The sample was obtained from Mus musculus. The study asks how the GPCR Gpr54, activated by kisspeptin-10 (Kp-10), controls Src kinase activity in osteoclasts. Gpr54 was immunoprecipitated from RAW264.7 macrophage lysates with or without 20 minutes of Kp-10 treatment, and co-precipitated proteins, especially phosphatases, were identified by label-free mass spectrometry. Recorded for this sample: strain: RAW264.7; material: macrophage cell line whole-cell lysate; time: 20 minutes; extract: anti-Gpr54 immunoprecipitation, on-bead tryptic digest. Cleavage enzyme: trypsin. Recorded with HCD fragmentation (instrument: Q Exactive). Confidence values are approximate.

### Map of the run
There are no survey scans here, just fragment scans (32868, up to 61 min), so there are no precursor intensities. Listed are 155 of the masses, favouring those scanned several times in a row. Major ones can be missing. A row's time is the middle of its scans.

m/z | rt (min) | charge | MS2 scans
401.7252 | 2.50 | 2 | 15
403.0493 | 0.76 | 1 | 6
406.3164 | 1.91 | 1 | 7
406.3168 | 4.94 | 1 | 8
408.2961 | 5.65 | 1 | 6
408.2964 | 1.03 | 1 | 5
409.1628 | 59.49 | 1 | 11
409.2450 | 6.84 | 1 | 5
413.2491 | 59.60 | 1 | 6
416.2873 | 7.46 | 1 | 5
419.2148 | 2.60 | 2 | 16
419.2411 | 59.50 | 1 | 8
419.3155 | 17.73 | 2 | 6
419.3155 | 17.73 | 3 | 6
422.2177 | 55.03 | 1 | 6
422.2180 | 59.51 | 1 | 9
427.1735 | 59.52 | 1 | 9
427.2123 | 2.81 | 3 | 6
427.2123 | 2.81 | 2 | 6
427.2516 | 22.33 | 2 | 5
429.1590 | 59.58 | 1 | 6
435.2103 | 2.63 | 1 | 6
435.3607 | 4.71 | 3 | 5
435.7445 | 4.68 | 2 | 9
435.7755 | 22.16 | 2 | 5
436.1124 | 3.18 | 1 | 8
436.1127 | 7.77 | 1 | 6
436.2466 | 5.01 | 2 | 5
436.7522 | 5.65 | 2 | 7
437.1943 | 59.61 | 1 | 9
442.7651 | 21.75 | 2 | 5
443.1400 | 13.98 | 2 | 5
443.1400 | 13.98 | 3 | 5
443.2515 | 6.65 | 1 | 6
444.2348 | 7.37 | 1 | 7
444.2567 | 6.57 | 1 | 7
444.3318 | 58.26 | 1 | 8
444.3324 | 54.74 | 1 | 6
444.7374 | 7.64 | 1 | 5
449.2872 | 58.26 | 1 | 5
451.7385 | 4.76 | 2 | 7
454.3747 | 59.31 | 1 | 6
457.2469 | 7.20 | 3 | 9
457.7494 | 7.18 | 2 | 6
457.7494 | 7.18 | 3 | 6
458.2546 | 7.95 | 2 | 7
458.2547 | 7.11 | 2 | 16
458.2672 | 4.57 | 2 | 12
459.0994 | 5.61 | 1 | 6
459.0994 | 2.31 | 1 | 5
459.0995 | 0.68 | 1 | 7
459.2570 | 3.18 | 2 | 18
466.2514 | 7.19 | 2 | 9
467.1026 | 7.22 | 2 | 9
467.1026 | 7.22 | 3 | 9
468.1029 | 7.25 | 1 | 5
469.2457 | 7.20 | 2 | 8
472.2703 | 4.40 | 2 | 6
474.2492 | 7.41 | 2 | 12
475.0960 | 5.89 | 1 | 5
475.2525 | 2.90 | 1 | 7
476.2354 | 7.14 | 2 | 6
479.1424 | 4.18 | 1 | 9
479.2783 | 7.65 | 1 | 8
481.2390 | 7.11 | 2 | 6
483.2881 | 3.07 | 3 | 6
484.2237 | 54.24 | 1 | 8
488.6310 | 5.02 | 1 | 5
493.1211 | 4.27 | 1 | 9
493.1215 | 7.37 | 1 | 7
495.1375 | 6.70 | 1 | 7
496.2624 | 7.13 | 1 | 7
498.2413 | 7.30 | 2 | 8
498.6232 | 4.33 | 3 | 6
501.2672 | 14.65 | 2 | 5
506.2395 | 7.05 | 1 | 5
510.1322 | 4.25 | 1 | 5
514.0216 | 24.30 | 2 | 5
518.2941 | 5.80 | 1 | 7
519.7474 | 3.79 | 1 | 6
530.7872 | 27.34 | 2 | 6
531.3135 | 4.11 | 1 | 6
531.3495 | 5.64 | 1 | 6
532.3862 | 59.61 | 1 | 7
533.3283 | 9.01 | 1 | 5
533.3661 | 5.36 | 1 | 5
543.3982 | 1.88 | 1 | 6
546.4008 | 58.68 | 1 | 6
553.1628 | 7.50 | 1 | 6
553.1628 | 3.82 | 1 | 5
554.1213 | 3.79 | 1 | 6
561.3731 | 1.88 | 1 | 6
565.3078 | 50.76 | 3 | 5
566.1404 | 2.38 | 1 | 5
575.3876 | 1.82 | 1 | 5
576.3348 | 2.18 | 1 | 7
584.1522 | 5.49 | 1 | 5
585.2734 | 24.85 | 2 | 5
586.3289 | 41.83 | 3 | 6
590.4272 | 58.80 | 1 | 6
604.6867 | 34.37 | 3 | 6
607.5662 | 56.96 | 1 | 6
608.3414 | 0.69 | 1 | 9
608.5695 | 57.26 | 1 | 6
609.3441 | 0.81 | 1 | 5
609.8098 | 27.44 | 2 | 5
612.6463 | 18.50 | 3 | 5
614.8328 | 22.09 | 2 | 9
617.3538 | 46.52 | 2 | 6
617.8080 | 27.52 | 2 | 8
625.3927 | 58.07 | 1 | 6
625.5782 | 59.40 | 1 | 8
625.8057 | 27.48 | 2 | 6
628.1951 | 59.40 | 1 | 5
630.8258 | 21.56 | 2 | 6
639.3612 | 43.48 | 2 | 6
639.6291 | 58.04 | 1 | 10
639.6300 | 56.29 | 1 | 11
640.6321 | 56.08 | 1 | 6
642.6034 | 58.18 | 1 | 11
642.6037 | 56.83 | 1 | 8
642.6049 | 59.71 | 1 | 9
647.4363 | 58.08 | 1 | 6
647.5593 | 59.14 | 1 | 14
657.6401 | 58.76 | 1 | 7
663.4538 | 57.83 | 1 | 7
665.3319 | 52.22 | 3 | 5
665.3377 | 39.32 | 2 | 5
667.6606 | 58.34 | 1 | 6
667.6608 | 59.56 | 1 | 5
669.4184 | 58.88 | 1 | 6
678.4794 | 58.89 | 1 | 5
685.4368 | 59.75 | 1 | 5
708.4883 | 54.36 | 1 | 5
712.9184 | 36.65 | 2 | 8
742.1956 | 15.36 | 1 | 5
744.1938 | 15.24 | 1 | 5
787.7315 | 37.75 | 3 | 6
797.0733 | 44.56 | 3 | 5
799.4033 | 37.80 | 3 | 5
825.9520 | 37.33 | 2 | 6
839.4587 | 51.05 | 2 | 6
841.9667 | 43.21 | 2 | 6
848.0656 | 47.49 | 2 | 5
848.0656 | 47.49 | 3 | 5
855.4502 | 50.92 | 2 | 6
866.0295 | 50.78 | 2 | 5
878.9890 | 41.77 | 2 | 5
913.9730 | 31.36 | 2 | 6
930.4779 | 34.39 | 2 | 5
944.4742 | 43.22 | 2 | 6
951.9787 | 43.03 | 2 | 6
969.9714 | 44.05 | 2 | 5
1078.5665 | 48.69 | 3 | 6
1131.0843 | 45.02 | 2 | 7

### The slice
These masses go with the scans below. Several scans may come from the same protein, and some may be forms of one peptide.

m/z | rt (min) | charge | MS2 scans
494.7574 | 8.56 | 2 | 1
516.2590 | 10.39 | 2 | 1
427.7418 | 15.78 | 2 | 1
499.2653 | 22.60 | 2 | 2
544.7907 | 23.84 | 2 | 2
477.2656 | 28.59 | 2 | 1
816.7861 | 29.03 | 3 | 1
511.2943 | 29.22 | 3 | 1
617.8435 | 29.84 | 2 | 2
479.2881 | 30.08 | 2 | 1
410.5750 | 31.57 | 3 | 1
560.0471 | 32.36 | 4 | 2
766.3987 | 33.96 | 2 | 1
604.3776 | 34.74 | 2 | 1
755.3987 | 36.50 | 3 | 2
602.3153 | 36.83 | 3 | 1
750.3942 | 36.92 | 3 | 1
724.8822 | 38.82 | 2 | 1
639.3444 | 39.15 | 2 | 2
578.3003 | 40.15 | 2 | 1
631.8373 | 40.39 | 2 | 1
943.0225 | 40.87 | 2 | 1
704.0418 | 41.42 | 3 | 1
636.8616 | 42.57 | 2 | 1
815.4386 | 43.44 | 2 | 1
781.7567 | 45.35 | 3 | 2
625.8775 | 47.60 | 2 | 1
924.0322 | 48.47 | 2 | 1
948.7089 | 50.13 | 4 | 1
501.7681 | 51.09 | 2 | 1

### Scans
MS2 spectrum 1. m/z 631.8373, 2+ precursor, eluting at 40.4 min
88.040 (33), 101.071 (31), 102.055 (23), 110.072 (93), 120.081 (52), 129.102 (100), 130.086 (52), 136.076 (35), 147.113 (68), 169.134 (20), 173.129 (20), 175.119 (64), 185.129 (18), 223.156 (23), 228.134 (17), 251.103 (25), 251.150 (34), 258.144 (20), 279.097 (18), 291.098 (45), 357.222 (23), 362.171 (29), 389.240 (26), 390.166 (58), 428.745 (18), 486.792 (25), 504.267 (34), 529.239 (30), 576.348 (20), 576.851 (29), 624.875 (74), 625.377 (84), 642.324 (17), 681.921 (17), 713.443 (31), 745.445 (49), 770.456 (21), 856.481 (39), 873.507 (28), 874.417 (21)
Peak identities: y1+ +K = 147.113 | y3+ +LE = 389.240 | y4+ +D = 504.267 | y6+ +LK = 745.445 | y7+ +Q = 873.507 | y8++ +V = 486.792 | b2+ +(+27.99)-FD = 291.098 | b3+ +V = 390.166 | y1-H2O+ = 129.102 | y1-NH3+ = 130.086 | y2-H2O+ = 258.144 | y7-NH3+ = 856.481 | y7-NH3++ = 428.745 | a3+ = 362.171 | immonium D = 88.040 | immonium Q = 101.071 | immonium E = 102.055 | immonium F = 120.081
Peptide matches:
- (+27.99)-FDVQLKDLEK - 0.85
- another sequence or form - 0.15
Source protein: Small ribosomal subunit protein uS8 (Rps15a, P62245)

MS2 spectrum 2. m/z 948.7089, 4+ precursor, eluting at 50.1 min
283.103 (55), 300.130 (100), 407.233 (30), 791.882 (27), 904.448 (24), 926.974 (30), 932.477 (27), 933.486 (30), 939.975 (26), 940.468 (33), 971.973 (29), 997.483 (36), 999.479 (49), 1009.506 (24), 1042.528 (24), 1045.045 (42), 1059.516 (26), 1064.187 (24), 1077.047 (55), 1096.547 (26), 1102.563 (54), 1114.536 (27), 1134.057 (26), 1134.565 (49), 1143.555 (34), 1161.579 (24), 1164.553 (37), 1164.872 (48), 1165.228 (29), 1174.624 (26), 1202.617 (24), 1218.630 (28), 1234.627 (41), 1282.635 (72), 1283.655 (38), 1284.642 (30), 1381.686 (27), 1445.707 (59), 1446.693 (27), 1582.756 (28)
Peak identities: y3+ +M(+15.99)LK = 407.233 | y11+ = 1282.635 | y12+ +Y = 1445.707 | y13+ +H = 1582.756 | y13++ = 791.882 | y17++ = 971.973 | y19++ +PL = 1077.047 | y20++ +N = 1134.057 | y31+++ = 1164.553 | b3+ +NNA = 300.130 | y11-CH4SO+ = 1218.630 | y17-CH4SO++ = 939.975 | y19-CH4SO++ = 1045.045 | b3-NH3+ = 283.103 | y20++ M+1 = 1134.565
Peptide matches:
- NNASTDYDLSDKSINPLGGFVHYGEVTNDFIM(+15.99)LK selected as M+1 - 0.80
- NNASTDYDLSDKSIN(+0.98)PLGGFVHYGEVTNDFIM(+15.99)LK - 0.05
A deamidated peptide is hard to tell from a heavier isotope of the unmodified one.
Source protein: Large ribosomal subunit protein uL3 (Rpl3, P27659)

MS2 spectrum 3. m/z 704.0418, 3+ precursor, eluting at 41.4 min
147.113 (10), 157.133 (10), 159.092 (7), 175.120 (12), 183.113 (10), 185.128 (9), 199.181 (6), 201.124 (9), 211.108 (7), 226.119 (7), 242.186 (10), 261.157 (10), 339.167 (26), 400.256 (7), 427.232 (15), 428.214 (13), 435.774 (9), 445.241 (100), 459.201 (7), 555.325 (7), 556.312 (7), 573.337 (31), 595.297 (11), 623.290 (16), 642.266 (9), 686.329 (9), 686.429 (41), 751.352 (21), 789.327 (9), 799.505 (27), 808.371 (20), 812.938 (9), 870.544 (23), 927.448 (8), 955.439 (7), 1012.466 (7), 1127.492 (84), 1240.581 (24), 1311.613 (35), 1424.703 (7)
Peak identities: y1+ +K = 147.113 | y2+ +N = 261.157 | y4+ +PS = 445.241 | y5+ +K = 573.337 | y6+ +L = 686.429 | y7+ +I = 799.505 | y7++ = 400.256 | y8+ +A = 870.544 | y8++ = 435.774 | y15++ = 812.938 | b2+ +(-17.03)-QV = 211.108 | b3+ +Q = 339.167 | b5+ +FH = 623.290 | b6+ +Q = 751.352 | b7+ +G = 808.371 | b8+ +F = 955.439 | b9+ +G = 1012.466 | b10+ +D = 1127.492 | b11+ +L = 1240.581 | b12+ +A = 1311.613 | b13+ +I = 1424.703 | y4-H2O+ = 427.232 | y4-NH3+ = 428.214 | y5-H2O+ = 555.325 | y5-NH3+ = 556.312 | a2+ = 183.113 | a5+ = 595.297 | a8+ = 927.448 | int. LA-CO = 157.133 | int. LA = 185.128 | int. LK = 242.186
Peptide matches:
- (-17.03)-QVQFHQGFGDLAILKPSNK - 0.99
Source protein: Unconventional myosin-Ie (Myo1e, E9Q634)

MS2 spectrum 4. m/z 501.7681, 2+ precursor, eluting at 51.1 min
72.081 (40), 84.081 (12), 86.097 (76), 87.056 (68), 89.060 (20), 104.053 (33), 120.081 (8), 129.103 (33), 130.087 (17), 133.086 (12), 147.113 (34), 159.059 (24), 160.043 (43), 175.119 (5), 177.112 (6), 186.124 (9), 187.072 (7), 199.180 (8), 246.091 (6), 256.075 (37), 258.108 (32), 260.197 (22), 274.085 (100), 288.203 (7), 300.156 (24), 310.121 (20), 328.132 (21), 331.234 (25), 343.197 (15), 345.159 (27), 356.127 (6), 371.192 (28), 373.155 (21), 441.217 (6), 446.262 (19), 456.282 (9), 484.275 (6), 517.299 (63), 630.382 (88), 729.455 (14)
Peak identities: y1+ +K = 147.113 | y2+ +L = 260.197 | y3+ +A = 331.234 | y4+ +D = 446.262 | y5+ +A = 517.299 | y6+ +L = 630.382 | y7+ +V = 729.455 | b1+ +(+27.99)-M = 160.043 | b2+ +N = 274.085 | b3+ +V = 373.155 | y1-H2O+ = 129.103 | y1-NH3+ = 130.087 | b2-H2O+ = 256.075 | b3-NH3+ = 356.127 | a2+ = 246.091 | a3+ = 345.159 | int. AD = 187.072 | int. ADA = 258.108 | int. LAD = 300.156 | int. LADA = 371.192 | immonium V = 72.081 | immonium K-NH3 = 84.081 | immonium L/I = 86.097 | immonium N = 87.056 | immonium M = 104.053
Peptide matches:
- (+27.99)-MNVLADALK - 0.90
Source protein: Small ribosomal subunit protein uS8 (Rps15a, P62245)

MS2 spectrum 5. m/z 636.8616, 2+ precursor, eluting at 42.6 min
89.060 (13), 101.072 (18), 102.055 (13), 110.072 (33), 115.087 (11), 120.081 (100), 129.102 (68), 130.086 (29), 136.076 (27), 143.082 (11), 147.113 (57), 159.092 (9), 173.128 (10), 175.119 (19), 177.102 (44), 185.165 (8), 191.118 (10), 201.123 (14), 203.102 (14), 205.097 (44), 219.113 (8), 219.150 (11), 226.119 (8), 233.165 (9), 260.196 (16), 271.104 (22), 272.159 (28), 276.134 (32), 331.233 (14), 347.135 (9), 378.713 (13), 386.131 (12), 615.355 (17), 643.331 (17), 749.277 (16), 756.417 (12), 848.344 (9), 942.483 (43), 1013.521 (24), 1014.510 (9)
Relative to scan 4, the neutral mass is about 270.19 Da heavier. Recurring here: scan 4's y1+, y2+ and y3+. Shifted by that mass: that scan's b3+ to 643.331 (b5+ here).
Peak identities: y1+ +K = 147.113 | y2+ +L = 260.196 | y3+ +A = 331.233 | b1+ +(+43.01)-V = 143.082 | b5+ = 643.331 | b6+ +L = 756.417 | b6++ = 378.713 | b8+ +AD = 942.483 | b9+ +A = 1013.521 | y1-H2O+ = 129.102 | y1-NH3+ = 130.086 | a1+ = 115.087
Peptide matches:
- (+43.01)-VRMNVLADALK - 0.60
- another sequence or form - 0.40
Source protein: Small ribosomal subunit protein uS8 (Rps15a, P62245), if the peptide is right

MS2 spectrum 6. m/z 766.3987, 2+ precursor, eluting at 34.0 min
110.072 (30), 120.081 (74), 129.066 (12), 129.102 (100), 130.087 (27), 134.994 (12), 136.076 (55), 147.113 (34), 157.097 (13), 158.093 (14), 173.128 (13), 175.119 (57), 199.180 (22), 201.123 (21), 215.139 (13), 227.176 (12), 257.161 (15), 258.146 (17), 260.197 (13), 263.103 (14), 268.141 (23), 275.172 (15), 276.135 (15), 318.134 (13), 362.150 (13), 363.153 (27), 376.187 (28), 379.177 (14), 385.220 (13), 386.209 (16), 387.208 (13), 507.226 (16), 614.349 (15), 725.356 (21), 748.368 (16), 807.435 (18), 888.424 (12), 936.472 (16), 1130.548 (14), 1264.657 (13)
Peak identities: y1+ +R = 175.119 | y6+ = 807.435 | y7+ +E = 936.472 | y10+ +QSL = 1264.657 | b2+ +(-17.03)-QR = 268.141 | b6+ = 725.356 | b7+ +Y = 888.424 | b9+ +LE = 1130.548 | y1-NH3+ = 158.093 | y2-NH3+ = 257.161 | y3-NH3+ = 385.220 | b3-NH3+ = 379.177 | immonium Y = 136.076
Peptide matches:
- (-17.03)-QRQSLEYLEQVR - 0.99
Source protein: GTP-binding protein 4 (Gtpbp4, Q99ME9)

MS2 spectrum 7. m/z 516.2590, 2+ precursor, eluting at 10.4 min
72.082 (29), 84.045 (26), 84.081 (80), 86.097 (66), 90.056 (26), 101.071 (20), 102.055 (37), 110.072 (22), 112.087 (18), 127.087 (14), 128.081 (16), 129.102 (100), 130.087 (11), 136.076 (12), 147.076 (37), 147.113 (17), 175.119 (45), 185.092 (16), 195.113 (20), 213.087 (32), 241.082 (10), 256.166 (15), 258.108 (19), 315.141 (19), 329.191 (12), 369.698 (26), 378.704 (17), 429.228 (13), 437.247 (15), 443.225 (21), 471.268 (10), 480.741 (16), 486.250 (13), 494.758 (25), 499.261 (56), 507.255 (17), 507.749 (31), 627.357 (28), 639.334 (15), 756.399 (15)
Peak identities: y1+ +A = 90.056 | y2+ +G = 147.076 | y8++ = 437.247 | b2+ +(+43.01)-DR = 315.141 | b4+ +IA = 499.261 | b5+ +K = 627.357 | b6+ +E = 756.399 | b6++ = 378.704 | b7++ +E = 443.225 | y3-H2O+ = 258.108 | b6-H2O++ = 369.698 | a4+ = 471.268 | precursor-H2O++ = 507.255 | precursor-NH3++ = 507.749 | immonium E-H2O = 84.045 | immonium K-NH3 = 84.081 | immonium L/I = 86.097 | immonium E = 102.055 | immonium R-NH3 = 112.087
Peptide matches:
- (+43.01)-DRIAKEEGA - 0.85
- another sequence or form - 0.15
Source protein: Large ribosomal subunit protein uL3 (Rpl3, P27659)

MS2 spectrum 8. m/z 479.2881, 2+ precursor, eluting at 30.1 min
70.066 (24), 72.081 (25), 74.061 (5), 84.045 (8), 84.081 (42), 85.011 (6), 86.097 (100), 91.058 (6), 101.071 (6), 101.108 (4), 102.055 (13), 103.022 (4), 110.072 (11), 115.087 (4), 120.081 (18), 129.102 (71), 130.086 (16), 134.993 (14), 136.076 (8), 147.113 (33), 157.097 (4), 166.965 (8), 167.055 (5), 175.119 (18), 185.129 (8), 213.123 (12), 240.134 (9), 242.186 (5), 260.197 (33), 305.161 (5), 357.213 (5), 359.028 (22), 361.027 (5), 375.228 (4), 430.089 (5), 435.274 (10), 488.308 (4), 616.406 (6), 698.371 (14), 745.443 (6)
Peak identities: y1+ +K = 147.113 | y2+ +L = 260.197 | y4+ +ID = 488.308 | y5+ +K = 616.406 | y6+ +E = 745.443 | b2+ +(+27.99)-AL = 213.123 | b6+ = 698.371 | y1-H2O+ = 129.102 | y1-NH3+ = 130.086 | y2-H2O+ = 242.186 | y3-H2O+ = 357.213 | a2+ = 185.129 | immonium E-H2O = 84.045 | immonium K-NH3 = 84.081 | immonium L/I = 86.097 | immonium K = 101.108 | immonium E = 102.055
Peptide matches:
- (+27.99)-ALEKIDLK - 0.85
- another sequence or form - 0.15
Source protein: Large ribosomal subunit protein uL3 (Rpl3, P27659)

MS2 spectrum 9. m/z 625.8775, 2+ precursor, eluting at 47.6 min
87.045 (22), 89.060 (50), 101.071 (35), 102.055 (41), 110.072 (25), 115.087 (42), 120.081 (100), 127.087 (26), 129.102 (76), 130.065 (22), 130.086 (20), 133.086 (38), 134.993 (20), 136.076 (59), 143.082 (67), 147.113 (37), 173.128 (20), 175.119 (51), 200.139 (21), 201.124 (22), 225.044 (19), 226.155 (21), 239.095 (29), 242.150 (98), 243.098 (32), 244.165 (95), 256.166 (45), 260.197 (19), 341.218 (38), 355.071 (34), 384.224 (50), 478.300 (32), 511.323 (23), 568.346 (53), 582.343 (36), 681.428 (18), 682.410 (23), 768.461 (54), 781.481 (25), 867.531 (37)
Peak identities: y1+ +K = 147.113 | y2+ +P = 244.165 | y5+ +PGL = 511.323 | y6+ +G = 568.346 | y7+ +I = 681.428 | y7++ = 341.218 | y8+ +S = 768.461 | y9+ +V = 867.531 | b1+ +(+43.01)-V = 143.082 | b2+ +L = 256.166 | b3+ +Q = 384.224 | y1-H2O+ = 129.102 | y1-NH3+ = 130.086 | y2-H2O+ = 226.155 | a1+ = 115.087 | immonium Q = 101.071
Peptide matches:
- (+43.01)-VLQVSIGPGLPK - 0.90
Source protein: Unconventional myosin-Ie (Myo1e, E9Q634)

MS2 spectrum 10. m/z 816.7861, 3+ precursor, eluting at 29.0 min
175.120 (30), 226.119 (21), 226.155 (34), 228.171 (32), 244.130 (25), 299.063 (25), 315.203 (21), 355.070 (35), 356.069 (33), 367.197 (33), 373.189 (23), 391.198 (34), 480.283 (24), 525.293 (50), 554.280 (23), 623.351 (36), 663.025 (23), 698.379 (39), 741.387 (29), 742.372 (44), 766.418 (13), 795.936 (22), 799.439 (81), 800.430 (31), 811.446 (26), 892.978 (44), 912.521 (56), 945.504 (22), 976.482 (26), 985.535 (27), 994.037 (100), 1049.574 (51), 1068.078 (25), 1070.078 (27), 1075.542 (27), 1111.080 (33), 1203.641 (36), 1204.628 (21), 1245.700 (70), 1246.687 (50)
Peak identities: y3+ +GYK = 367.197 | y4+ +L = 480.283 | y7+ +TAF = 799.439 | y8+ +L = 912.521 | y9+ +H = 1049.574 | y9++ = 525.293 | y11+ +PV = 1245.700 | y11++ = 623.351 | y17++ = 945.504 | y18++ +P = 994.037 | y20++ +SF = 1111.080 | b2+ +VK = 228.171 | b3+ +S = 315.203 | b10+ = 1075.542 | b11+ +K = 1203.641 | b20++ = 1070.078 | int. PK = 226.155 | int. KD = 244.130
Peptide matches:
- VKSFPKDDASKPVHLTAFLGYK - 0.99
Source protein: Large ribosomal subunit protein uL3 (Rpl3, P27659)

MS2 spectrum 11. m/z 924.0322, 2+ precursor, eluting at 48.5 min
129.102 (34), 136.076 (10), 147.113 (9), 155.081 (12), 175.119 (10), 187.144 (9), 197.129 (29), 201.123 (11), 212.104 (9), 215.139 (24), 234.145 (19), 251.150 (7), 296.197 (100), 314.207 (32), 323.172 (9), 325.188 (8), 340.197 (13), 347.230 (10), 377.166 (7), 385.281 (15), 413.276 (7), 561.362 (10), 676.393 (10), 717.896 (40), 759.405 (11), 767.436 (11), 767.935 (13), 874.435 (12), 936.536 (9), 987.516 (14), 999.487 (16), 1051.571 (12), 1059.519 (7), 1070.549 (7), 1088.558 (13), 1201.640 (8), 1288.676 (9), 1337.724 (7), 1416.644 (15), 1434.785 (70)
Peak identities: y1+ +K = 147.113 | y2+ +S = 234.145 | y3+ +L = 347.230 | y5+ +LT = 561.362 | y6+ +D = 676.393 | y8+ +FI = 936.536 | y9+ +D = 1051.571 | y12+ +SAK = 1337.724 | y13+ +P = 1434.785 | y13++ = 717.896 | y14++ +V = 767.436 | b2+ +IT = 215.139 | b3+ +V = 314.207 | b4+ +V = 413.276 | y1-H2O+ = 129.102 | b2-H2O+ = 197.129 | b3-H2O+ = 296.197 | a2+ = 187.144 | a4+ = 385.281 | int. TV = 201.123 | y14++ M+1 = 767.935
Peptide matches:
- ITVVPSAKDFIDLTLSK - 0.99
Source protein: GTP-binding protein 4 (Gtpbp4, Q99ME9)

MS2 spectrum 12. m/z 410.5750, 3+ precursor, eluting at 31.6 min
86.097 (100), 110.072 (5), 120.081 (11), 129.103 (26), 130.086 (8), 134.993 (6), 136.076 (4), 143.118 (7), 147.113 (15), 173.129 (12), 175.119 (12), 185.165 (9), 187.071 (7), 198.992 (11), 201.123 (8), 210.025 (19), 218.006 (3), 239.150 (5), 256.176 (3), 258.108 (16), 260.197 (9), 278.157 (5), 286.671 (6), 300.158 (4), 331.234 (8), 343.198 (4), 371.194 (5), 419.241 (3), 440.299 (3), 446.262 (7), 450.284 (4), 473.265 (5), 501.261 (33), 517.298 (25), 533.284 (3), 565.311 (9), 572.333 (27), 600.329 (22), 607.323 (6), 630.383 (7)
Relative to scan 4, the neutral mass is about 227.18 Da heavier. Shared peaks include scan 4's y1+, y2+, y3+, y4+, y5+ and y6+. Moved by the same mass: that scan's b2+ to 501.261 (b4+ here), b3+ to 600.329 (b5+ here).
Peak identities: y1+ +K = 147.113 | y2+ +L = 260.197 | y3+ +A = 331.234 | y4+ +D = 446.262 | y5+ +A = 517.298 | y6+ +L = 630.383 | b2+ +VR = 256.176 | b4+ +MN = 501.261 | b5+ +V = 600.329 | y1-H2O+ = 129.103 | y1-NH3+ = 130.086 | b2-NH3+ = 239.150 | b2-NH3++ = 120.081 | a4+ = 473.265 | a5+ = 572.333 | int. AD = 187.071 | int. ADA = 258.108 | int. LAD = 300.158 | int. LADA = 371.194 | immonium L/I = 86.097
Peptide matches:
- VRMNVLADALK - 0.99
Source protein: Small ribosomal subunit protein uS8 (Rps15a, P62245)

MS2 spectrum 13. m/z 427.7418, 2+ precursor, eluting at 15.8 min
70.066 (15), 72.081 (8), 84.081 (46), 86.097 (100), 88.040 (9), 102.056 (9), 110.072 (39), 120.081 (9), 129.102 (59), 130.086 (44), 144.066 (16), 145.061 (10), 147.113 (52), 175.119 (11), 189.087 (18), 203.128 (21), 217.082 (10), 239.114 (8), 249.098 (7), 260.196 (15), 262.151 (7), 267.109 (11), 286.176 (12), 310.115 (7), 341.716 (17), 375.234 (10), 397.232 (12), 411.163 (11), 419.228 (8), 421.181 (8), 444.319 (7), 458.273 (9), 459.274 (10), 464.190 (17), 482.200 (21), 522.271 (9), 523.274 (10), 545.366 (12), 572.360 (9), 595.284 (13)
Peak identities: y1+ +K = 147.113 | y2+ +L = 260.196 | y4+ +AL = 444.319 | y5+ +T = 545.366 | y6++ +H = 341.716 | b2+ +(+43.01)-EH = 310.115 | b3+ +T = 411.163 | b4+ +A = 482.200 | b5+ +L = 595.284 | y1-H2O+ = 129.102 | y1-NH3+ = 130.086 | b4-H2O+ = 464.190 | a1+ = 145.061 | precursor-NH3++ = 419.228 | int. HT = 239.114 | int. TAL = 286.176 | immonium K-NH3 = 84.081 | immonium L/I = 86.097 | immonium E = 102.056 | immonium H = 110.072
Peptide matches:
- (+43.01)-EHTALLK - 0.85
- another sequence or form - 0.15
Source protein: Large ribosomal subunit protein eL33 (Rpl35a, O55142)

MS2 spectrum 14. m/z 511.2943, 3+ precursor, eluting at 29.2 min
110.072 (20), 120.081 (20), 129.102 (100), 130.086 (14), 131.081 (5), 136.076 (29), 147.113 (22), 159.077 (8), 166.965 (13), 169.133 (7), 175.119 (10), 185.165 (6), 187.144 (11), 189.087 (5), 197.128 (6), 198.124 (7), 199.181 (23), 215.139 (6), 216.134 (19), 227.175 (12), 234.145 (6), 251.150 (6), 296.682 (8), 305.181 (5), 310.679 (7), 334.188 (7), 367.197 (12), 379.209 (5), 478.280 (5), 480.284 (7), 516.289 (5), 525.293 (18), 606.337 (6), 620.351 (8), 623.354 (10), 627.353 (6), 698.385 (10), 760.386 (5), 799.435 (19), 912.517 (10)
Relative to scan 10, this peptide measures about 916.48 Da lighter. Shared peaks include that scan's y3+, y4+, y7+, y8+, y9++ and y11++.
Peak identities: y1+ +K = 147.113 | y3+ +GY = 367.197 | y4+ +L = 480.284 | y5+ +F = 627.353 | y6+ +A = 698.385 | y7+ +T = 799.435 | y8+ +L = 912.517 | y9++ +H = 525.293 | y11++ +PV = 623.354 | b2+ +AS = 159.077 | b6+ = 620.351 | b6++ = 310.679 | y1-H2O+ = 129.102 | y1-NH3+ = 130.086 | y9-H2O++ = 516.289 | a2+ = 131.081 | int. PV-CO = 169.133 | int. LT-CO = 187.144 | int. PV = 197.128 | int. SK-H2O = 198.124 | int. LT = 215.139 | int. SK = 216.134 | int. HL = 251.150 | int. PVH = 334.188 | immonium H = 110.072 | immonium F = 120.081 | immonium Y = 136.076
Peptide matches:
- ASKPVHLTAFLGYK - 0.99
Source protein: Large ribosomal subunit protein uL3 (Rpl3, P27659)

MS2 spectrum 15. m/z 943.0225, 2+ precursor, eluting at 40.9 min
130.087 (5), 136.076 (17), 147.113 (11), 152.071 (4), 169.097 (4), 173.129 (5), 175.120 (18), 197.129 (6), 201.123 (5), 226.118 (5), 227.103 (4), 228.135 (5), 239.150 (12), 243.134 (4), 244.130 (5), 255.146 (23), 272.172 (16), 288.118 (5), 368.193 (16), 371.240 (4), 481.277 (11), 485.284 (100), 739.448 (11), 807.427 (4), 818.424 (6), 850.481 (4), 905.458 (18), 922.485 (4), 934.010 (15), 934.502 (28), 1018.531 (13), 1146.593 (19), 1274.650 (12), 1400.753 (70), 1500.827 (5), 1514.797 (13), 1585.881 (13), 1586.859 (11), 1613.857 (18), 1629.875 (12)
Peak identities: y1+ +R = 175.120 | y2+ +P = 272.172 | y3+ +V = 371.240 | y4+ +N = 485.284 | y7+ +AFD = 818.424 | y8+ +S = 905.458 | y9+ +I = 1018.531 | y10+ +Q = 1146.593 | y11+ +Q = 1274.650 | y13+ +LL = 1500.827 | y14+ +E = 1629.875 | b6+ = 739.448 | b12+ = 1400.753 | b13+ +N = 1514.797 | b14+ +V = 1613.857 | b14++ = 807.427 | y2-NH3+ = 255.146 | b2-NH3+ = 239.150 | b3-NH3+ = 368.193 | b4-NH3+ = 481.277 | b7-NH3+ = 850.481 | a14+ = 1585.881 | precursor-H2O++ = 934.010 | precursor-NH3++ = 934.502 | int. IS-CO = 173.129 | int. VP = 197.129 | int. IS = 201.123 | int. EL = 243.134
Peptide matches:
- VRELLQQISAFDNVPR - 0.99
Source protein: Cell growth-regulating nucleolar protein (Lyar, Q08288)

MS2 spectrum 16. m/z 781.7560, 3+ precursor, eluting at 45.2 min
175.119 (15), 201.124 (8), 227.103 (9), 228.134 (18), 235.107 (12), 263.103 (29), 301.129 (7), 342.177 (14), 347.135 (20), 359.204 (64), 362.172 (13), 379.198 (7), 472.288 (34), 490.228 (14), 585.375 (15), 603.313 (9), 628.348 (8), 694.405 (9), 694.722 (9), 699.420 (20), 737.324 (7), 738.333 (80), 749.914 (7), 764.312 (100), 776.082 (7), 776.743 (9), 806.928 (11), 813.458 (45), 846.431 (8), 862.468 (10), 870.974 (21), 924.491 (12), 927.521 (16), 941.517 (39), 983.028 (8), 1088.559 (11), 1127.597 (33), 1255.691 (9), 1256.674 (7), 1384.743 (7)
Peak identities: y1+ +R = 175.119 | y3+ +PS = 359.204 | y4+ +L = 472.288 | y5+ +L = 585.375 | y6+ +N = 699.420 | y7+ +N = 813.458 | y8+ +Q = 941.517 | y9+ +W = 1127.597 | y10+ +K = 1255.691 | y10++ = 628.348 | y11+ +E = 1384.743 | y13++ +DL = 806.928 | y14++ +K = 870.974 | y15++ +L = 927.521 | b2+ +FD = 263.103 | b3+ +V = 362.172 | b4+ +Q = 490.228 | b5+ +L = 603.313 | b7+ +KD = 846.431 | b9+ +LE = 1088.559 | y3-NH3+ = 342.177 | y4-NH3++ = 228.134 | y8-NH3+ = 924.491 | y14-NH3++ = 862.468 | y16-NH3++ = 983.028 | a2+ = 235.107 | precursor-NH3+++ = 776.082
Peptide matches:
- FDVQLKDLEKWQNNLLPSR - 0.99
Source protein: Small ribosomal subunit protein uS8 (Rps15a, P62245)

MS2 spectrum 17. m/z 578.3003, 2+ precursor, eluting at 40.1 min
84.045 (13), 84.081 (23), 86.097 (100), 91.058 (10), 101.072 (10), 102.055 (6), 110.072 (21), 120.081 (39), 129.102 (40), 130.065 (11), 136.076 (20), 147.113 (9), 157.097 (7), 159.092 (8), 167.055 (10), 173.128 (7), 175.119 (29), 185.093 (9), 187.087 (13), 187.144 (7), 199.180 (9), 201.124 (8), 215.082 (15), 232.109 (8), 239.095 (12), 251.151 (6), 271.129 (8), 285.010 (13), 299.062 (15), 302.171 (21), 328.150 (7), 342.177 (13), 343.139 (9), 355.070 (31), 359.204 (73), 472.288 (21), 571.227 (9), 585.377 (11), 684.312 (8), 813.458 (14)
Relative to scan 16, the neutral mass is about 1187.66 Da lighter. Shared peaks include that scan's y1+, y3+, y4+, y5+ and y7+.
Peak identities: y1+ +R = 175.119 | y3+ +PS = 359.204 | y4+ +L = 472.288 | y5+ +L = 585.377 | y7+ +NN = 813.458 | b1+ +(+27.99)-W = 215.082 | b2+ +Q = 343.139 | b4+ +NN = 571.227 | b5+ +L = 684.312 | y3-NH3+ = 342.177 | a1+ = 187.087 | int. PS-CO = 157.097 | int. PS = 185.093 | immonium Q-NH3 = 84.045 | immonium L/I = 86.097 | immonium Q = 101.072 | immonium W = 159.092
Peptide matches:
- (+27.99)-WQNNLLPSR - 0.90
Source protein: Small ribosomal subunit protein uS8 (Rps15a, P62245)

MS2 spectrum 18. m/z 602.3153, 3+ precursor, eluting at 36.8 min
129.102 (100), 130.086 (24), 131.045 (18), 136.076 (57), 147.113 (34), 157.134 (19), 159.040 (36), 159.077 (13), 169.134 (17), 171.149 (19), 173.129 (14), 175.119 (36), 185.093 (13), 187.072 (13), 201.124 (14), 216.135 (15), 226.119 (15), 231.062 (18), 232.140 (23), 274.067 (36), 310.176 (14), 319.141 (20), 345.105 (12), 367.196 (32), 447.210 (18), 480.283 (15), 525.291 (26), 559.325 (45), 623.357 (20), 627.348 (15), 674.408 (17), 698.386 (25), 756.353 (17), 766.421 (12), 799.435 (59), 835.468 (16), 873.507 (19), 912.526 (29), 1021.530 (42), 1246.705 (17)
Against scan 14, the neutral mass is about 273.06 Da heavier. The peaks in common include scan 14's y3+, y4+, y5+, y6+, y7+, y8+, y9++ and y11++. Shifted by that mass, divided by the ion's charge: that scan's b6++ to 447.210 (b8++ here).
Peak identities: y1+ +K = 147.113 | y2+ +Y = 310.176 | y3+ +G = 367.196 | y4+ +L = 480.283 | y5+ +F = 627.348 | y6+ +A = 698.386 | y7+ +T = 799.435 | y8+ +L = 912.526 | y9++ +H = 525.291 | y11++ +PV = 623.357 | b1+ +(+43.01)-D = 159.040 | b2+ +D = 274.067 | b3+ +A = 345.105 | b7+ = 756.353 | b8++ +H = 447.210 | y1-H2O+ = 129.102 | y1-NH3+ = 130.086 | a1+ = 131.045 | int. AS = 159.077 | int. DA = 187.072 | int. SK = 216.135 | immonium Y = 136.076
Peptide matches:
- (+43.01)-DDASKPVHLTAFLGYK - 0.90
Source protein: Large ribosomal subunit protein uL3 (Rpl3, P27659)

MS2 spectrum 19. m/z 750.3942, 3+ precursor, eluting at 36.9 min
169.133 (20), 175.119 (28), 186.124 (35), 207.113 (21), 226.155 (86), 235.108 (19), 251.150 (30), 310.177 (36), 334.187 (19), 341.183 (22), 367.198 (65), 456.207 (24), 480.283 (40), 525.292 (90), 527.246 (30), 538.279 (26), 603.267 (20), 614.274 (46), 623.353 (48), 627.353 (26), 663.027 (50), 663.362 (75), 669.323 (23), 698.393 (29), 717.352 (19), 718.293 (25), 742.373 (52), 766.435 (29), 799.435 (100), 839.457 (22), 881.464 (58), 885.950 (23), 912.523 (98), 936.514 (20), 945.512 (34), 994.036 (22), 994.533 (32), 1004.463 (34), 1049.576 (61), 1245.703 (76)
Against scan 10, this peptide measures about 199.18 Da lighter. The peaks in common include scan 10's y7+, y8+, y9+, y9++, y11+, y11++, y17++ and y18++. Shifted by that mass: scan 10's b11+ to 1004.463 (b9+ here).
Peak identities: y2+ +YK = 310.177 | y3+ +G = 367.198 | y4+ +L = 480.283 | y5+ +F = 627.353 | y6+ +A = 698.393 | y7+ +T = 799.435 | y8+ +L = 912.523 | y9+ +H = 1049.576 | y9++ = 525.292 | y11+ +PV = 1245.703 | y11++ = 623.353 | y14++ +ASK = 766.435 | y16++ +DD = 881.464 | y17++ +K = 945.512 | y18++ +P = 994.036 | y18+++ = 663.027 | b5+ = 603.267 | b6+ +D = 718.293 | b9+ +ASK = 1004.463 | b12++ +PVH = 669.323 | y6-NH3++ = 341.183 | y17-H2O++ = 936.514 | b13-NH3++ = 717.352 | a2+ = 235.108 | int. PK = 226.155 | int. HL = 251.150 | int. PVH = 334.187 | int. PKDD = 456.207 | int. PKDDA = 527.246 | int. PKDDAS = 614.274 | y18+++ M+1 = 663.362 | y18++ M+1 = 994.533
Peptide matches:
- (+27.99)-SFPKDDASKPVHLTAFLGYK - 0.55
- S(+27.99)FPKDDASKPVHLTAFLGYK - 0.10
- another sequence or form - 0.35
Same sequence; the site is what is uncertain.
Source protein: Large ribosomal subunit protein uL3 (Rpl3, P27659), if the peptide is right

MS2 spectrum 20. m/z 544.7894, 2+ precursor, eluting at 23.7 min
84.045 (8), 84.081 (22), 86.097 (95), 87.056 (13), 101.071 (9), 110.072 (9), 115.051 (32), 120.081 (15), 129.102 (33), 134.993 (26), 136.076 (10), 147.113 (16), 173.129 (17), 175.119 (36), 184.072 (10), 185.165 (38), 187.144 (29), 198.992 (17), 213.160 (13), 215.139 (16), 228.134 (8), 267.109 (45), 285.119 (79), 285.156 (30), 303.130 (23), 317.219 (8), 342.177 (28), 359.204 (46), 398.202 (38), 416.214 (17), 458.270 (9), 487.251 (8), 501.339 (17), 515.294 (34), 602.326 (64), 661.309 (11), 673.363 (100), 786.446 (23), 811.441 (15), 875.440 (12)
Peak identities: y1+ +R = 175.119 | y3+ +PS = 359.204 | y4+ +V = 458.270 | y5+ +G = 515.294 | y6+ +S = 602.326 | y7+ +A = 673.363 | y8+ +L = 786.446 | b1+ +(+43.01)-A = 115.051 | b3+ +ST = 303.130 | b4+ +L = 416.214 | b5+ +A = 487.251 | y3-NH3+ = 342.177 | b2-H2O+ = 184.072 | b3-H2O+ = 285.119 | b4-H2O+ = 398.202 | a1+ = 87.056 | int. TL-CO = 187.144 | int. TL = 215.139 | immonium L/I = 86.097
Peptide matches:
- (+43.01)-ASTLASGVPSR - 0.90

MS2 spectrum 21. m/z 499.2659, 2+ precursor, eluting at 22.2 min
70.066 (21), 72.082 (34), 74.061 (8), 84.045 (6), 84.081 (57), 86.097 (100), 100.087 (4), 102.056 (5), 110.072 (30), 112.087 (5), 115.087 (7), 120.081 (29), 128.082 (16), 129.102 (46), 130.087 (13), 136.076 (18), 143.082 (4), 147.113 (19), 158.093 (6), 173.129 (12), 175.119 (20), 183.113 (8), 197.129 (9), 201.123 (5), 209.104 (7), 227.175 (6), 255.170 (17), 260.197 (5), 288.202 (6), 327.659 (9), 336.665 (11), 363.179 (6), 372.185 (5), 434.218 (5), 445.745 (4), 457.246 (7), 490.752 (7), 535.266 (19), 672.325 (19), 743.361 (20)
Peak identities: y1+ +R = 175.119 | y3+ +QM = 434.218 | y4+ +T = 535.266 | y5+ +H = 672.325 | y5++ = 336.665 | y6+ +A = 743.361 | y6++ = 372.185 | b2+ +(+27.99)-II = 255.170 | y1-NH3+ = 158.093 | y5-H2O++ = 327.659 | y6-H2O++ = 363.179 | a2+ = 227.175 | precursor-NH3++ = 490.752 | int. AH = 209.104 | immonium T = 74.061 | immonium Q-NH3 = 84.045 | immonium L/I = 86.097 | immonium H = 110.072 | immonium R-NH3 = 112.087
Peptide matches:
- (+27.99)-IIAHTQMR - 0.85
- another sequence or form - 0.15
Source protein: Large ribosomal subunit protein uL3 (Rpl3, P27659)

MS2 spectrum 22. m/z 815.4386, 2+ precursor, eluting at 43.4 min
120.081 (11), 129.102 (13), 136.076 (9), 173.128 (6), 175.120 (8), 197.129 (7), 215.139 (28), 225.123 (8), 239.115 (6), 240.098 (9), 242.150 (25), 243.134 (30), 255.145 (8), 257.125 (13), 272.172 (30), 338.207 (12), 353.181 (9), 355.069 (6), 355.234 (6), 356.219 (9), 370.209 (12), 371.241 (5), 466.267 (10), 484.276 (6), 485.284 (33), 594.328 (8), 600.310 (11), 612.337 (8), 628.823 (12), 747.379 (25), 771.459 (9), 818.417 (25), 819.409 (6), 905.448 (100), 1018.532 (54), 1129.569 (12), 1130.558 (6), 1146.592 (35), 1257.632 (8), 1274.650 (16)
Compared with scan 15, this peptide measures about 255.17 Da lighter. The peaks in common include that scan's y2+, y3+, y4+, y7+, y8+, y9+, y10+ and y11+. Moved by the same mass: scan 15's b6+ to 484.276 (b4+ here).
Peak identities: y1+ +R = 175.120 | y2+ +P = 272.172 | y3+ +V = 371.241 | y4+ +N = 485.284 | y5+ +D = 600.310 | y6+ +F = 747.379 | y7+ +A = 818.417 | y8+ +S = 905.448 | y9+ +I = 1018.532 | y10+ +Q = 1146.592 | y11+ +Q = 1274.650 | b2+ +EL = 243.134 | b3+ +L = 356.219 | b4+ +Q = 484.276 | b5+ +Q = 612.337 | y2-NH3+ = 255.145 | y10-NH3+ = 1129.569 | y11-NH3+ = 1257.632 | y11-H2O++ = 628.823 | b2-H2O+ = 225.123 | b3-H2O+ = 338.207 | b4-H2O+ = 466.267 | b5-H2O+ = 594.328 | a2+ = 215.139 | int. VP = 197.129 | int. LQ = 242.150 | int. QQ = 257.125 | int. LLQ = 355.234 | int. LQQ = 370.209 | immonium F = 120.081
Peptide matches:
- ELLQQISAFDNVPR - 0.99
Source protein: Cell growth-regulating nucleolar protein (Lyar, Q08288)

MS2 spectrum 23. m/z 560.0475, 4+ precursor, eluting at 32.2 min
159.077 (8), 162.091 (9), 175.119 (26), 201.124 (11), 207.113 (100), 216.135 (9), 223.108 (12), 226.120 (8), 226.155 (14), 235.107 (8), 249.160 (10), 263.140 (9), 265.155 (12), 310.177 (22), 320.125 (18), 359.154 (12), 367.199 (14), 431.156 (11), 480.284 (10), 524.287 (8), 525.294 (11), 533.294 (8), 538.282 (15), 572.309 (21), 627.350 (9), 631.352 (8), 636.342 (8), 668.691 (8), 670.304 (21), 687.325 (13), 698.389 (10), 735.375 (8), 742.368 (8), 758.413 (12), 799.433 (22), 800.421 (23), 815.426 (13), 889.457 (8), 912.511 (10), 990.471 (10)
Peak identities: y2+ +YK = 310.177 | y3+ +G = 367.199 | y4+ +L = 480.284 | y5+ +F = 627.350 | y6+ +A = 698.389 | y7+ +T = 799.433 | y8+ +L = 912.511 | y9++ +H = 525.294 | y11++ +P(+15.99)V = 631.352 | y16++ = 889.457 | b2+ +SF = 235.107 | a2+ = 207.113 | int. AS = 159.077 | int. SK = 216.135 | int. PK = 226.155 | int. KDD = 359.154
Peptide matches:
- SFPKDDASKP(+15.99)VHLTAFLGYK - 0.50
- SFPKDDASKPVH(+15.99)LTAFLGYK - 0.25
- another sequence or form - 0.25
Same sequence; the site is what is uncertain.
Source protein: Large ribosomal subunit protein uL3 (Rpl3, P27659), if the peptide is right

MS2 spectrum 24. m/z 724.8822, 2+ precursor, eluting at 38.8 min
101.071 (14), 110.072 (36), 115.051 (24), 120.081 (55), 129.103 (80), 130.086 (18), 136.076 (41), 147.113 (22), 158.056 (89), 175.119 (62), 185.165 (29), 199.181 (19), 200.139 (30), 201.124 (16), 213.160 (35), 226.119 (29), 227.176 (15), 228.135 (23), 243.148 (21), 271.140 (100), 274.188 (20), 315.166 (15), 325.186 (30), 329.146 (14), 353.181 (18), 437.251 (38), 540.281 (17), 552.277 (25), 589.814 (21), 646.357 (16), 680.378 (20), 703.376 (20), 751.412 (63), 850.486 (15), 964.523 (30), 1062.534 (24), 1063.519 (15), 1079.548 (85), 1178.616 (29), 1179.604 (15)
Peak identities: y1+ +R = 175.119 | y2+ +V = 274.188 | y3+ +Y = 437.251 | y4+ +D = 552.277 | y5+ +K = 680.378 | y6+ +A = 751.412 | y7+ +V = 850.486 | y8+ +N = 964.523 | y9+ +D = 1079.548 | y9++ = 540.281 | y10+ +V = 1178.616 | y10++ = 589.814 | y11++ +L = 646.357 | b1+ +(+43.01)-N = 158.056 | b2+ +L = 271.140 | y9-NH3+ = 1062.534 | b3-NH3+ = 353.181 | a2+ = 243.148 | int. LV-CO = 185.165 | int. AK = 200.139 | int. LV = 213.160 | int. AKD = 315.166 | int. VDN = 329.146 | immonium Y = 136.076
Peptide matches:
- (+43.01)-NLVDNVAKDYVR - 0.90
Source protein: GTP-binding protein 4 (Gtpbp4, Q99ME9)

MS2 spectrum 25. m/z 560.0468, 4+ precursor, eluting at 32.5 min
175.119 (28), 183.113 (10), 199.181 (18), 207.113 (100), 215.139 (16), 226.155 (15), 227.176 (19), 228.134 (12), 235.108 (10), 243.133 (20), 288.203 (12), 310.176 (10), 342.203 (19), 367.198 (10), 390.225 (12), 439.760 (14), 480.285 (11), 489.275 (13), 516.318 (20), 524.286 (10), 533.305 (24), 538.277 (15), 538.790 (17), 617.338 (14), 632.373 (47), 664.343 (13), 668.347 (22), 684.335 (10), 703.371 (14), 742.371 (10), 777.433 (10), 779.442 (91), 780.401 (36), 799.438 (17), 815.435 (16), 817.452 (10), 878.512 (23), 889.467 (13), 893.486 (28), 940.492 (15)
Peak identities: y2+ +YK = 310.176 | y3+ +G = 367.198 | y4+ +L = 480.285 | y7+ +TAF = 799.438 | y16++ = 889.467 | b2+ +SF = 235.108 | a2+ = 207.113
Peptide matches:
- SFPKDDASKP(+15.99)VHLTAFLGYK - 0.15
- SFPKDDASKPVH(+15.99)LTAFLGYK - 0.15
- another sequence or form - 0.70
Same sequence; the site is what is uncertain.
Source protein: Large ribosomal subunit protein uL3 (Rpl3, P27659), if the peptide is right

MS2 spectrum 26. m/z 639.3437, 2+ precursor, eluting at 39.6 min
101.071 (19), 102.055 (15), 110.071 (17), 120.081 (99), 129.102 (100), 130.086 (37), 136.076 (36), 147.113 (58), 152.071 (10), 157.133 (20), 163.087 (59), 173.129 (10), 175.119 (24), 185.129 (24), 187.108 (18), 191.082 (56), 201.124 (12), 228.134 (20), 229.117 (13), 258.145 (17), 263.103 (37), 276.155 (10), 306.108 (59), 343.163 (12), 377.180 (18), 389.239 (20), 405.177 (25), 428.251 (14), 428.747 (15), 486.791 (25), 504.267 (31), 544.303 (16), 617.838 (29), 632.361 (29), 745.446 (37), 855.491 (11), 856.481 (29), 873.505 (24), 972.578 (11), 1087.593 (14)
Compared with scan 1, the neutral mass is about 15.01 Da heavier. Shared peaks include scan 1's y1+, y3+, y4+, y6+, y7+ and y8++. Moved by the same mass: scan 1's b2+ to 306.108, b3+ to 405.177.
Peak identities: y1+ +K = 147.113 | y2+ +E = 276.155 | y3+ +L = 389.239 | y4+ +D = 504.267 | y5+ +K = 632.361 | y6+ +L = 745.446 | y7+ +Q = 873.505 | y8+ +V = 972.578 | y8++ = 486.791 | y9+ +D = 1087.593 | y9++ = 544.303 | b1+ +(+43.01)-F = 191.082 | b2+ +D = 306.108 | b3+ +V = 405.177 | y1-H2O+ = 129.102 | y1-NH3+ = 130.086 | y2-H2O+ = 258.145 | y7-H2O+ = 855.491 | y7-NH3+ = 856.481 | y7-H2O++ = 428.251 | y7-NH3++ = 428.747 | a1+ = 163.087 | a3+ = 377.180 | int. DL-CO = 201.124 | int. VQ = 228.134 | int. DL = 229.117 | int. DVQ = 343.163 | immonium Q = 101.071 | immonium E = 102.055 | immonium F = 120.081
Peptide matches:
- (+43.01)-FDVQLKDLEK - 0.90
Source protein: Small ribosomal subunit protein uS8 (Rps15a, P62245)

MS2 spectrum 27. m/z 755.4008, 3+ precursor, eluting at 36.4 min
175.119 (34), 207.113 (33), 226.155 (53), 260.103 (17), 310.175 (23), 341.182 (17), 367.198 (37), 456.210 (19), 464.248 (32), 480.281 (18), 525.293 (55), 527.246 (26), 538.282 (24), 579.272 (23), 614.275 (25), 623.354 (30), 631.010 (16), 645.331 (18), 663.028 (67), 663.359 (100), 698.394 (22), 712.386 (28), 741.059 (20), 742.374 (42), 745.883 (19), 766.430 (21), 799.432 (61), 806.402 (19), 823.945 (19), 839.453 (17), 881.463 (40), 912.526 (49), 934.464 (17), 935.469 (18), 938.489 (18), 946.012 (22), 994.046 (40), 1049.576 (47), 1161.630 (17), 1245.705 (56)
Against scan 18, the neutral mass is about 459.26 Da heavier. The peaks in common include that scan's y2+, y3+, y4+, y6+, y7+, y8+, y9++ and y11++.
Peak identities: y2+ +YK = 310.175 | y3+ +G = 367.198 | y4+ +L = 480.281 | y6+ +AF = 698.394 | y7+ +T = 799.432 | y8+ +L = 912.526 | y9+ +H = 1049.576 | y9++ = 525.293 | y11+ +PV = 1245.705 | y11++ = 623.354 | y14++ +ASK = 766.430 | y15++ +D = 823.945 | y16++ +D = 881.463 | y18++ +PK = 994.046 | y18+++ = 663.028 | y6-NH3++ = 341.182 | b2-H2O+ = 260.103 | int. PK = 226.155 | int. PKDD = 456.210 | int. PKDDA = 527.246 | int. PKDDAS = 614.275 | y18+++ M+1 = 663.359
Peptide matches:
- (+43.01)-SFPKDDASKPVHLTAFLGYK - 0.85
- another sequence or form - 0.15
Source protein: Large ribosomal subunit protein uL3 (Rpl3, P27659)

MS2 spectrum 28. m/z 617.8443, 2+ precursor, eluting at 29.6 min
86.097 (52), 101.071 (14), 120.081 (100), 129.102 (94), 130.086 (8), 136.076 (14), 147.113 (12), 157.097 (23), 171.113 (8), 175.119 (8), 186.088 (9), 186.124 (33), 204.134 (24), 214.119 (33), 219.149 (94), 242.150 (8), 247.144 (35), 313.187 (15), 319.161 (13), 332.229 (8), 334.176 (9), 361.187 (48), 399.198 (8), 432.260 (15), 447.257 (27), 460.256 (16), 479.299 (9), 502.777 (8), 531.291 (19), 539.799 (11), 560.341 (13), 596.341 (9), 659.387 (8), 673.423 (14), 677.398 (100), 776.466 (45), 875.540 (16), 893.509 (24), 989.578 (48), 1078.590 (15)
Peak identities: y1+ +K = 147.113 | y2+ +G = 204.134 | y3+ +D = 319.161 | y4+ +K = 447.257 | y5+ +I = 560.341 | y6+ +L = 673.423 | y8+ +GY = 893.509 | y10+ +GQ = 1078.590 | y10++ = 539.799 | b1+ +(+43.01)-I = 157.097 | b2+ +G = 214.119 | b4+ +QG = 399.198 | y1-NH3+ = 130.086 | y9-NH3++ = 502.777 | y10-NH3++ = 531.291 | a1+ = 129.102 | a2+ = 186.124 | int. GQ = 186.088 | int. GYL = 334.176 | immonium L/I = 86.097 | immonium Q = 101.071 | immonium Y = 136.076
Peptide matches:
- (+43.01)-IGQGYLIKDGK - 0.85
- another sequence or form - 0.15
Source protein: Large ribosomal subunit protein uL3 (Rpl3, P27659)

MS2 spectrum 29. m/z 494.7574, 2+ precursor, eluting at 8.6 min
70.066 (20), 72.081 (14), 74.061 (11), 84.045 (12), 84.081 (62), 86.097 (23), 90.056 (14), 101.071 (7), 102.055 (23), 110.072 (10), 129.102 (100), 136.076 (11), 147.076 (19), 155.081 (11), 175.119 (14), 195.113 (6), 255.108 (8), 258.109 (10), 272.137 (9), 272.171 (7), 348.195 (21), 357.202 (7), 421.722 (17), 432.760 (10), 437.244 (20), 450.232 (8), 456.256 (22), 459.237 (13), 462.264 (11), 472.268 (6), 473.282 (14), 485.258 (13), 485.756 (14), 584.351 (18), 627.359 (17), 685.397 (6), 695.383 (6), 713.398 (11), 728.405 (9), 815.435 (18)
Relative to scan 7, the neutral mass is about 43.00 Da lighter. Recurring here: scan 7's y1+, y2+ and y8++. Moved by the same mass, divided by the ion's charge: scan 7's b2+ to 272.137, b4+ to 456.256, b5+ to 584.351, b6+ to 713.398, b6++ to 357.202.
Peak identities: y1+ +A = 90.056 | y2+ +G = 147.076 | y8++ = 437.244 | b2+ +DR = 272.137 | b4+ +IA = 456.256 | b5+ +K = 584.351 | b6+ +E = 713.398 | b6++ = 357.202 | b7++ +E = 421.722 | b8++ +G = 450.232 | y3-H2O+ = 258.109 | b2-NH3+ = 255.108 | b6-H2O+ = 695.383 | b6-H2O++ = 348.195 | a6+ = 685.397 | precursor-H2O++ = 485.756 | immonium E-H2O = 84.045 | immonium K-NH3 = 84.081 | immonium L/I = 86.097 | immonium E = 102.055
Peptide matches:
- DRIAKEEGA - 0.99
Source protein: Large ribosomal subunit protein uL3 (Rpl3, P27659)

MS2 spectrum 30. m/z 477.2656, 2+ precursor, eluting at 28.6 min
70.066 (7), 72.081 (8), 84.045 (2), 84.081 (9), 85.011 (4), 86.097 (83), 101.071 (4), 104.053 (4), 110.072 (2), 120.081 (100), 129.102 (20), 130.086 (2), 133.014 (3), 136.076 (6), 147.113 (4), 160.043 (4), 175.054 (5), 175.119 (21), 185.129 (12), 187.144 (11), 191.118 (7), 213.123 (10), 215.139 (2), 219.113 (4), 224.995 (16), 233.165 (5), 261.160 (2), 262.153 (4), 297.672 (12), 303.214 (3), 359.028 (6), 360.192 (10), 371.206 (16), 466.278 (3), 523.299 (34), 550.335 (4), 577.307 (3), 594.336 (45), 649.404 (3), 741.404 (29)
Peak identities: y1+ +R = 175.119 | y2+ +K = 303.214 | y3+ +Y = 466.278 | y4+ +G = 523.299 | y4++ = 262.153 | y5+ +A = 594.336 | y5++ = 297.672 | y6+ +F = 741.404 | y6++ = 371.206 | b2+ +(+27.99)-AI = 213.123 | b3+ +F = 360.192 | y5-NH3+ = 577.307 | a2+ = 185.129 | int. FA-CO = 191.118 | int. FA = 219.113 | int. IF-CO = 233.165 | int. IF = 261.160 | immonium K-NH3 = 84.081 | immonium L/I = 86.097 | immonium F = 120.081 | immonium Y = 136.076
Peptide matches:
- (+27.99)-AIFAGYKR - 0.85
- another sequence or form - 0.15
Source protein: Large ribosomal subunit protein eL33 (Rpl35a, O55142)

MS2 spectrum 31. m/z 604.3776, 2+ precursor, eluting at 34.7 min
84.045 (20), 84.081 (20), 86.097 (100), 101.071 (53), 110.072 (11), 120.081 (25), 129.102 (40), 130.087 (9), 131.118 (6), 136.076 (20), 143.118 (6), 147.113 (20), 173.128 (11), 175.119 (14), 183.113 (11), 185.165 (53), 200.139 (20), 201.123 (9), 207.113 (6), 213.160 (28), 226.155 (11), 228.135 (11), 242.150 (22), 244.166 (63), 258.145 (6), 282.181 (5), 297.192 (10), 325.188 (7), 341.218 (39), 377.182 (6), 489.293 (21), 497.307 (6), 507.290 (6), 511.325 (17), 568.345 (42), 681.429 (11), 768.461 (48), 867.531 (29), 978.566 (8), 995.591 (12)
Relative to scan 9, the neutral mass is about 43.00 Da lighter. The peaks in common include scan 9's y1+, y2+, y5+, y6+, y7+, y8+ and y9+. Moved by the same mass: scan 9's b2+ to 213.160, b3+ to 341.218.
Peak identities: y1+ +K = 147.113 | y2+ +P = 244.166 | y5+ +PGL = 511.325 | y6+ +G = 568.345 | y7+ +I = 681.429 | y8+ +S = 768.461 | y9+ +V = 867.531 | y10+ +Q = 995.591 | b2+ +VL = 213.160 | b3+ +Q = 341.218 | y1-H2O+ = 129.102 | y1-NH3+ = 130.087 | y2-H2O+ = 226.155 | y10-NH3+ = 978.566 | y10-H2O++ = 489.293 | a2+ = 185.165 | int. SI-CO = 173.128 | int. SI-H2O = 183.113 | int. QV-CO = 200.139 | int. SI = 201.123 | int. QV = 228.135 | int. LQ = 242.150 | int. SIG = 258.145 | int. IGPG = 325.188 | immonium Q-NH3 = 84.045 | immonium K-NH3 = 84.081 | immonium L/I = 86.097 | immonium Q = 101.071
Peptide matches:
- VLQVSIGPGLPK - 0.99
Source protein: Unconventional myosin-Ie (Myo1e, E9Q634)

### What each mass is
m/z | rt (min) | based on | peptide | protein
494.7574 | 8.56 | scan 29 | DRIAKEEGA | Rpl3
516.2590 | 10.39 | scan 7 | (+43.01)-DRIAKEEGA | Rpl3
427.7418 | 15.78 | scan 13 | (+43.01)-EHTALLK | Rpl35a
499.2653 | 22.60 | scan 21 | (+27.99)-IIAHTQMR | Rpl3
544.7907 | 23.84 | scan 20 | (+43.01)-ASTLASGVPSR | -
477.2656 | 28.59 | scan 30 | (+27.99)-AIFAGYKR | Rpl35a
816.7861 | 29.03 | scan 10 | VKSFPKDDASKPVHLTAFLGYK | Rpl3
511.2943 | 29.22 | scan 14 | ASKPVHLTAFLGYK | Rpl3
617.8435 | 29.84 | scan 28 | (+43.01)-IGQGYLIKDGK | Rpl3
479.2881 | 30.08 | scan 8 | (+27.99)-ALEKIDLK | Rpl3
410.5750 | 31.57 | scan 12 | VRMNVLADALK | Rps15a
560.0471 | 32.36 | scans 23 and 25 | SFPKDDASKP(+15.99)VHLTAFLGYK (only a guess) | Rpl3, if the peptide is right
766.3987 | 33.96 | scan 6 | (-17.03)-QRQSLEYLEQVR | Gtpbp4
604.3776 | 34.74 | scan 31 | VLQVSIGPGLPK | Myo1e
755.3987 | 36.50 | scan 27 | (+43.01)-SFPKDDASKPVHLTAFLGYK | Rpl3
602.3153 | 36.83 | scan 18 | (+43.01)-DDASKPVHLTAFLGYK | Rpl3
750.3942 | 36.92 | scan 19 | (+27.99)-SFPKDDASKPVHLTAFLGYK (uncertain) | Rpl3, if the peptide is right
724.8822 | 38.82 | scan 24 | (+43.01)-NLVDNVAKDYVR | Gtpbp4
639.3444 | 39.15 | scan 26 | (+43.01)-FDVQLKDLEK | Rps15a
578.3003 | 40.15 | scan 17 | (+27.99)-WQNNLLPSR | Rps15a
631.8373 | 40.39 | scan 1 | (+27.99)-FDVQLKDLEK | Rps15a
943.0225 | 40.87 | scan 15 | VRELLQQISAFDNVPR | Lyar
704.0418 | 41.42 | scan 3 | (-17.03)-QVQFHQGFGDLAILKPSNK | Myo1e
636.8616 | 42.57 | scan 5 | (+43.01)-VRMNVLADALK (uncertain) | Rps15a, if the peptide is right
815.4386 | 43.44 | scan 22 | ELLQQISAFDNVPR | Lyar
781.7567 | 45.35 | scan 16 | FDVQLKDLEKWQNNLLPSR | Rps15a
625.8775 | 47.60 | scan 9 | (+43.01)-VLQVSIGPGLPK | Myo1e
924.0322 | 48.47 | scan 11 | ITVVPSAKDFIDLTLSK | Gtpbp4
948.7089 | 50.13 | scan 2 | NNASTDYDLSDKSINPLGGFVHYGEVTNDFIM(+15.99)LK selected as M+1 (uncertain) | Rpl3
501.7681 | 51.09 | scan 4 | (+27.99)-MNVLADALK | Rps15a

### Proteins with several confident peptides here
- Scans 1, 4, 12, 16, 17 and 26: 5 peptides of Small ribosomal subunit protein uS8 (Rps15a, P62245). These scans cover residues 2-12 and 79-97 of its 130 residues. Scan 5 may belong here too.
- Scans 2, 7, 8, 10, 14, 18, 21, 27, 28 and 29: 9 peptides of Large ribosomal subunit protein uL3 (Rpl3, P27659). These scans cover residues 29-50, 162-169, 287-297, 301-334, 359-366 and 395-403 of its 403 residues. Scans 19, 23 and 25 may belong here too.
- Scans 3, 9 and 31: 2 peptides of Unconventional myosin-Ie (Myo1e, E9Q634). These scans cover residues 896-926 of its 1107 residues.
- Scans 6, 11 and 24: 3 peptides of GTP-binding protein 4 (Gtpbp4, Q99ME9). These scans cover residues 9-25, 104-115 and 144-155 of its 634 residues.
- Scans 13 and 30: 2 peptides of Large ribosomal subunit protein eL33 (Rpl35a, O55142). These scans cover residues 9-16 and 23-29 of its 110 residues.
- Scans 15 and 22: 2 peptides of Cell growth-regulating nucleolar protein (Lyar, Q08288). These scans cover residues 94-109 of its 388 residues.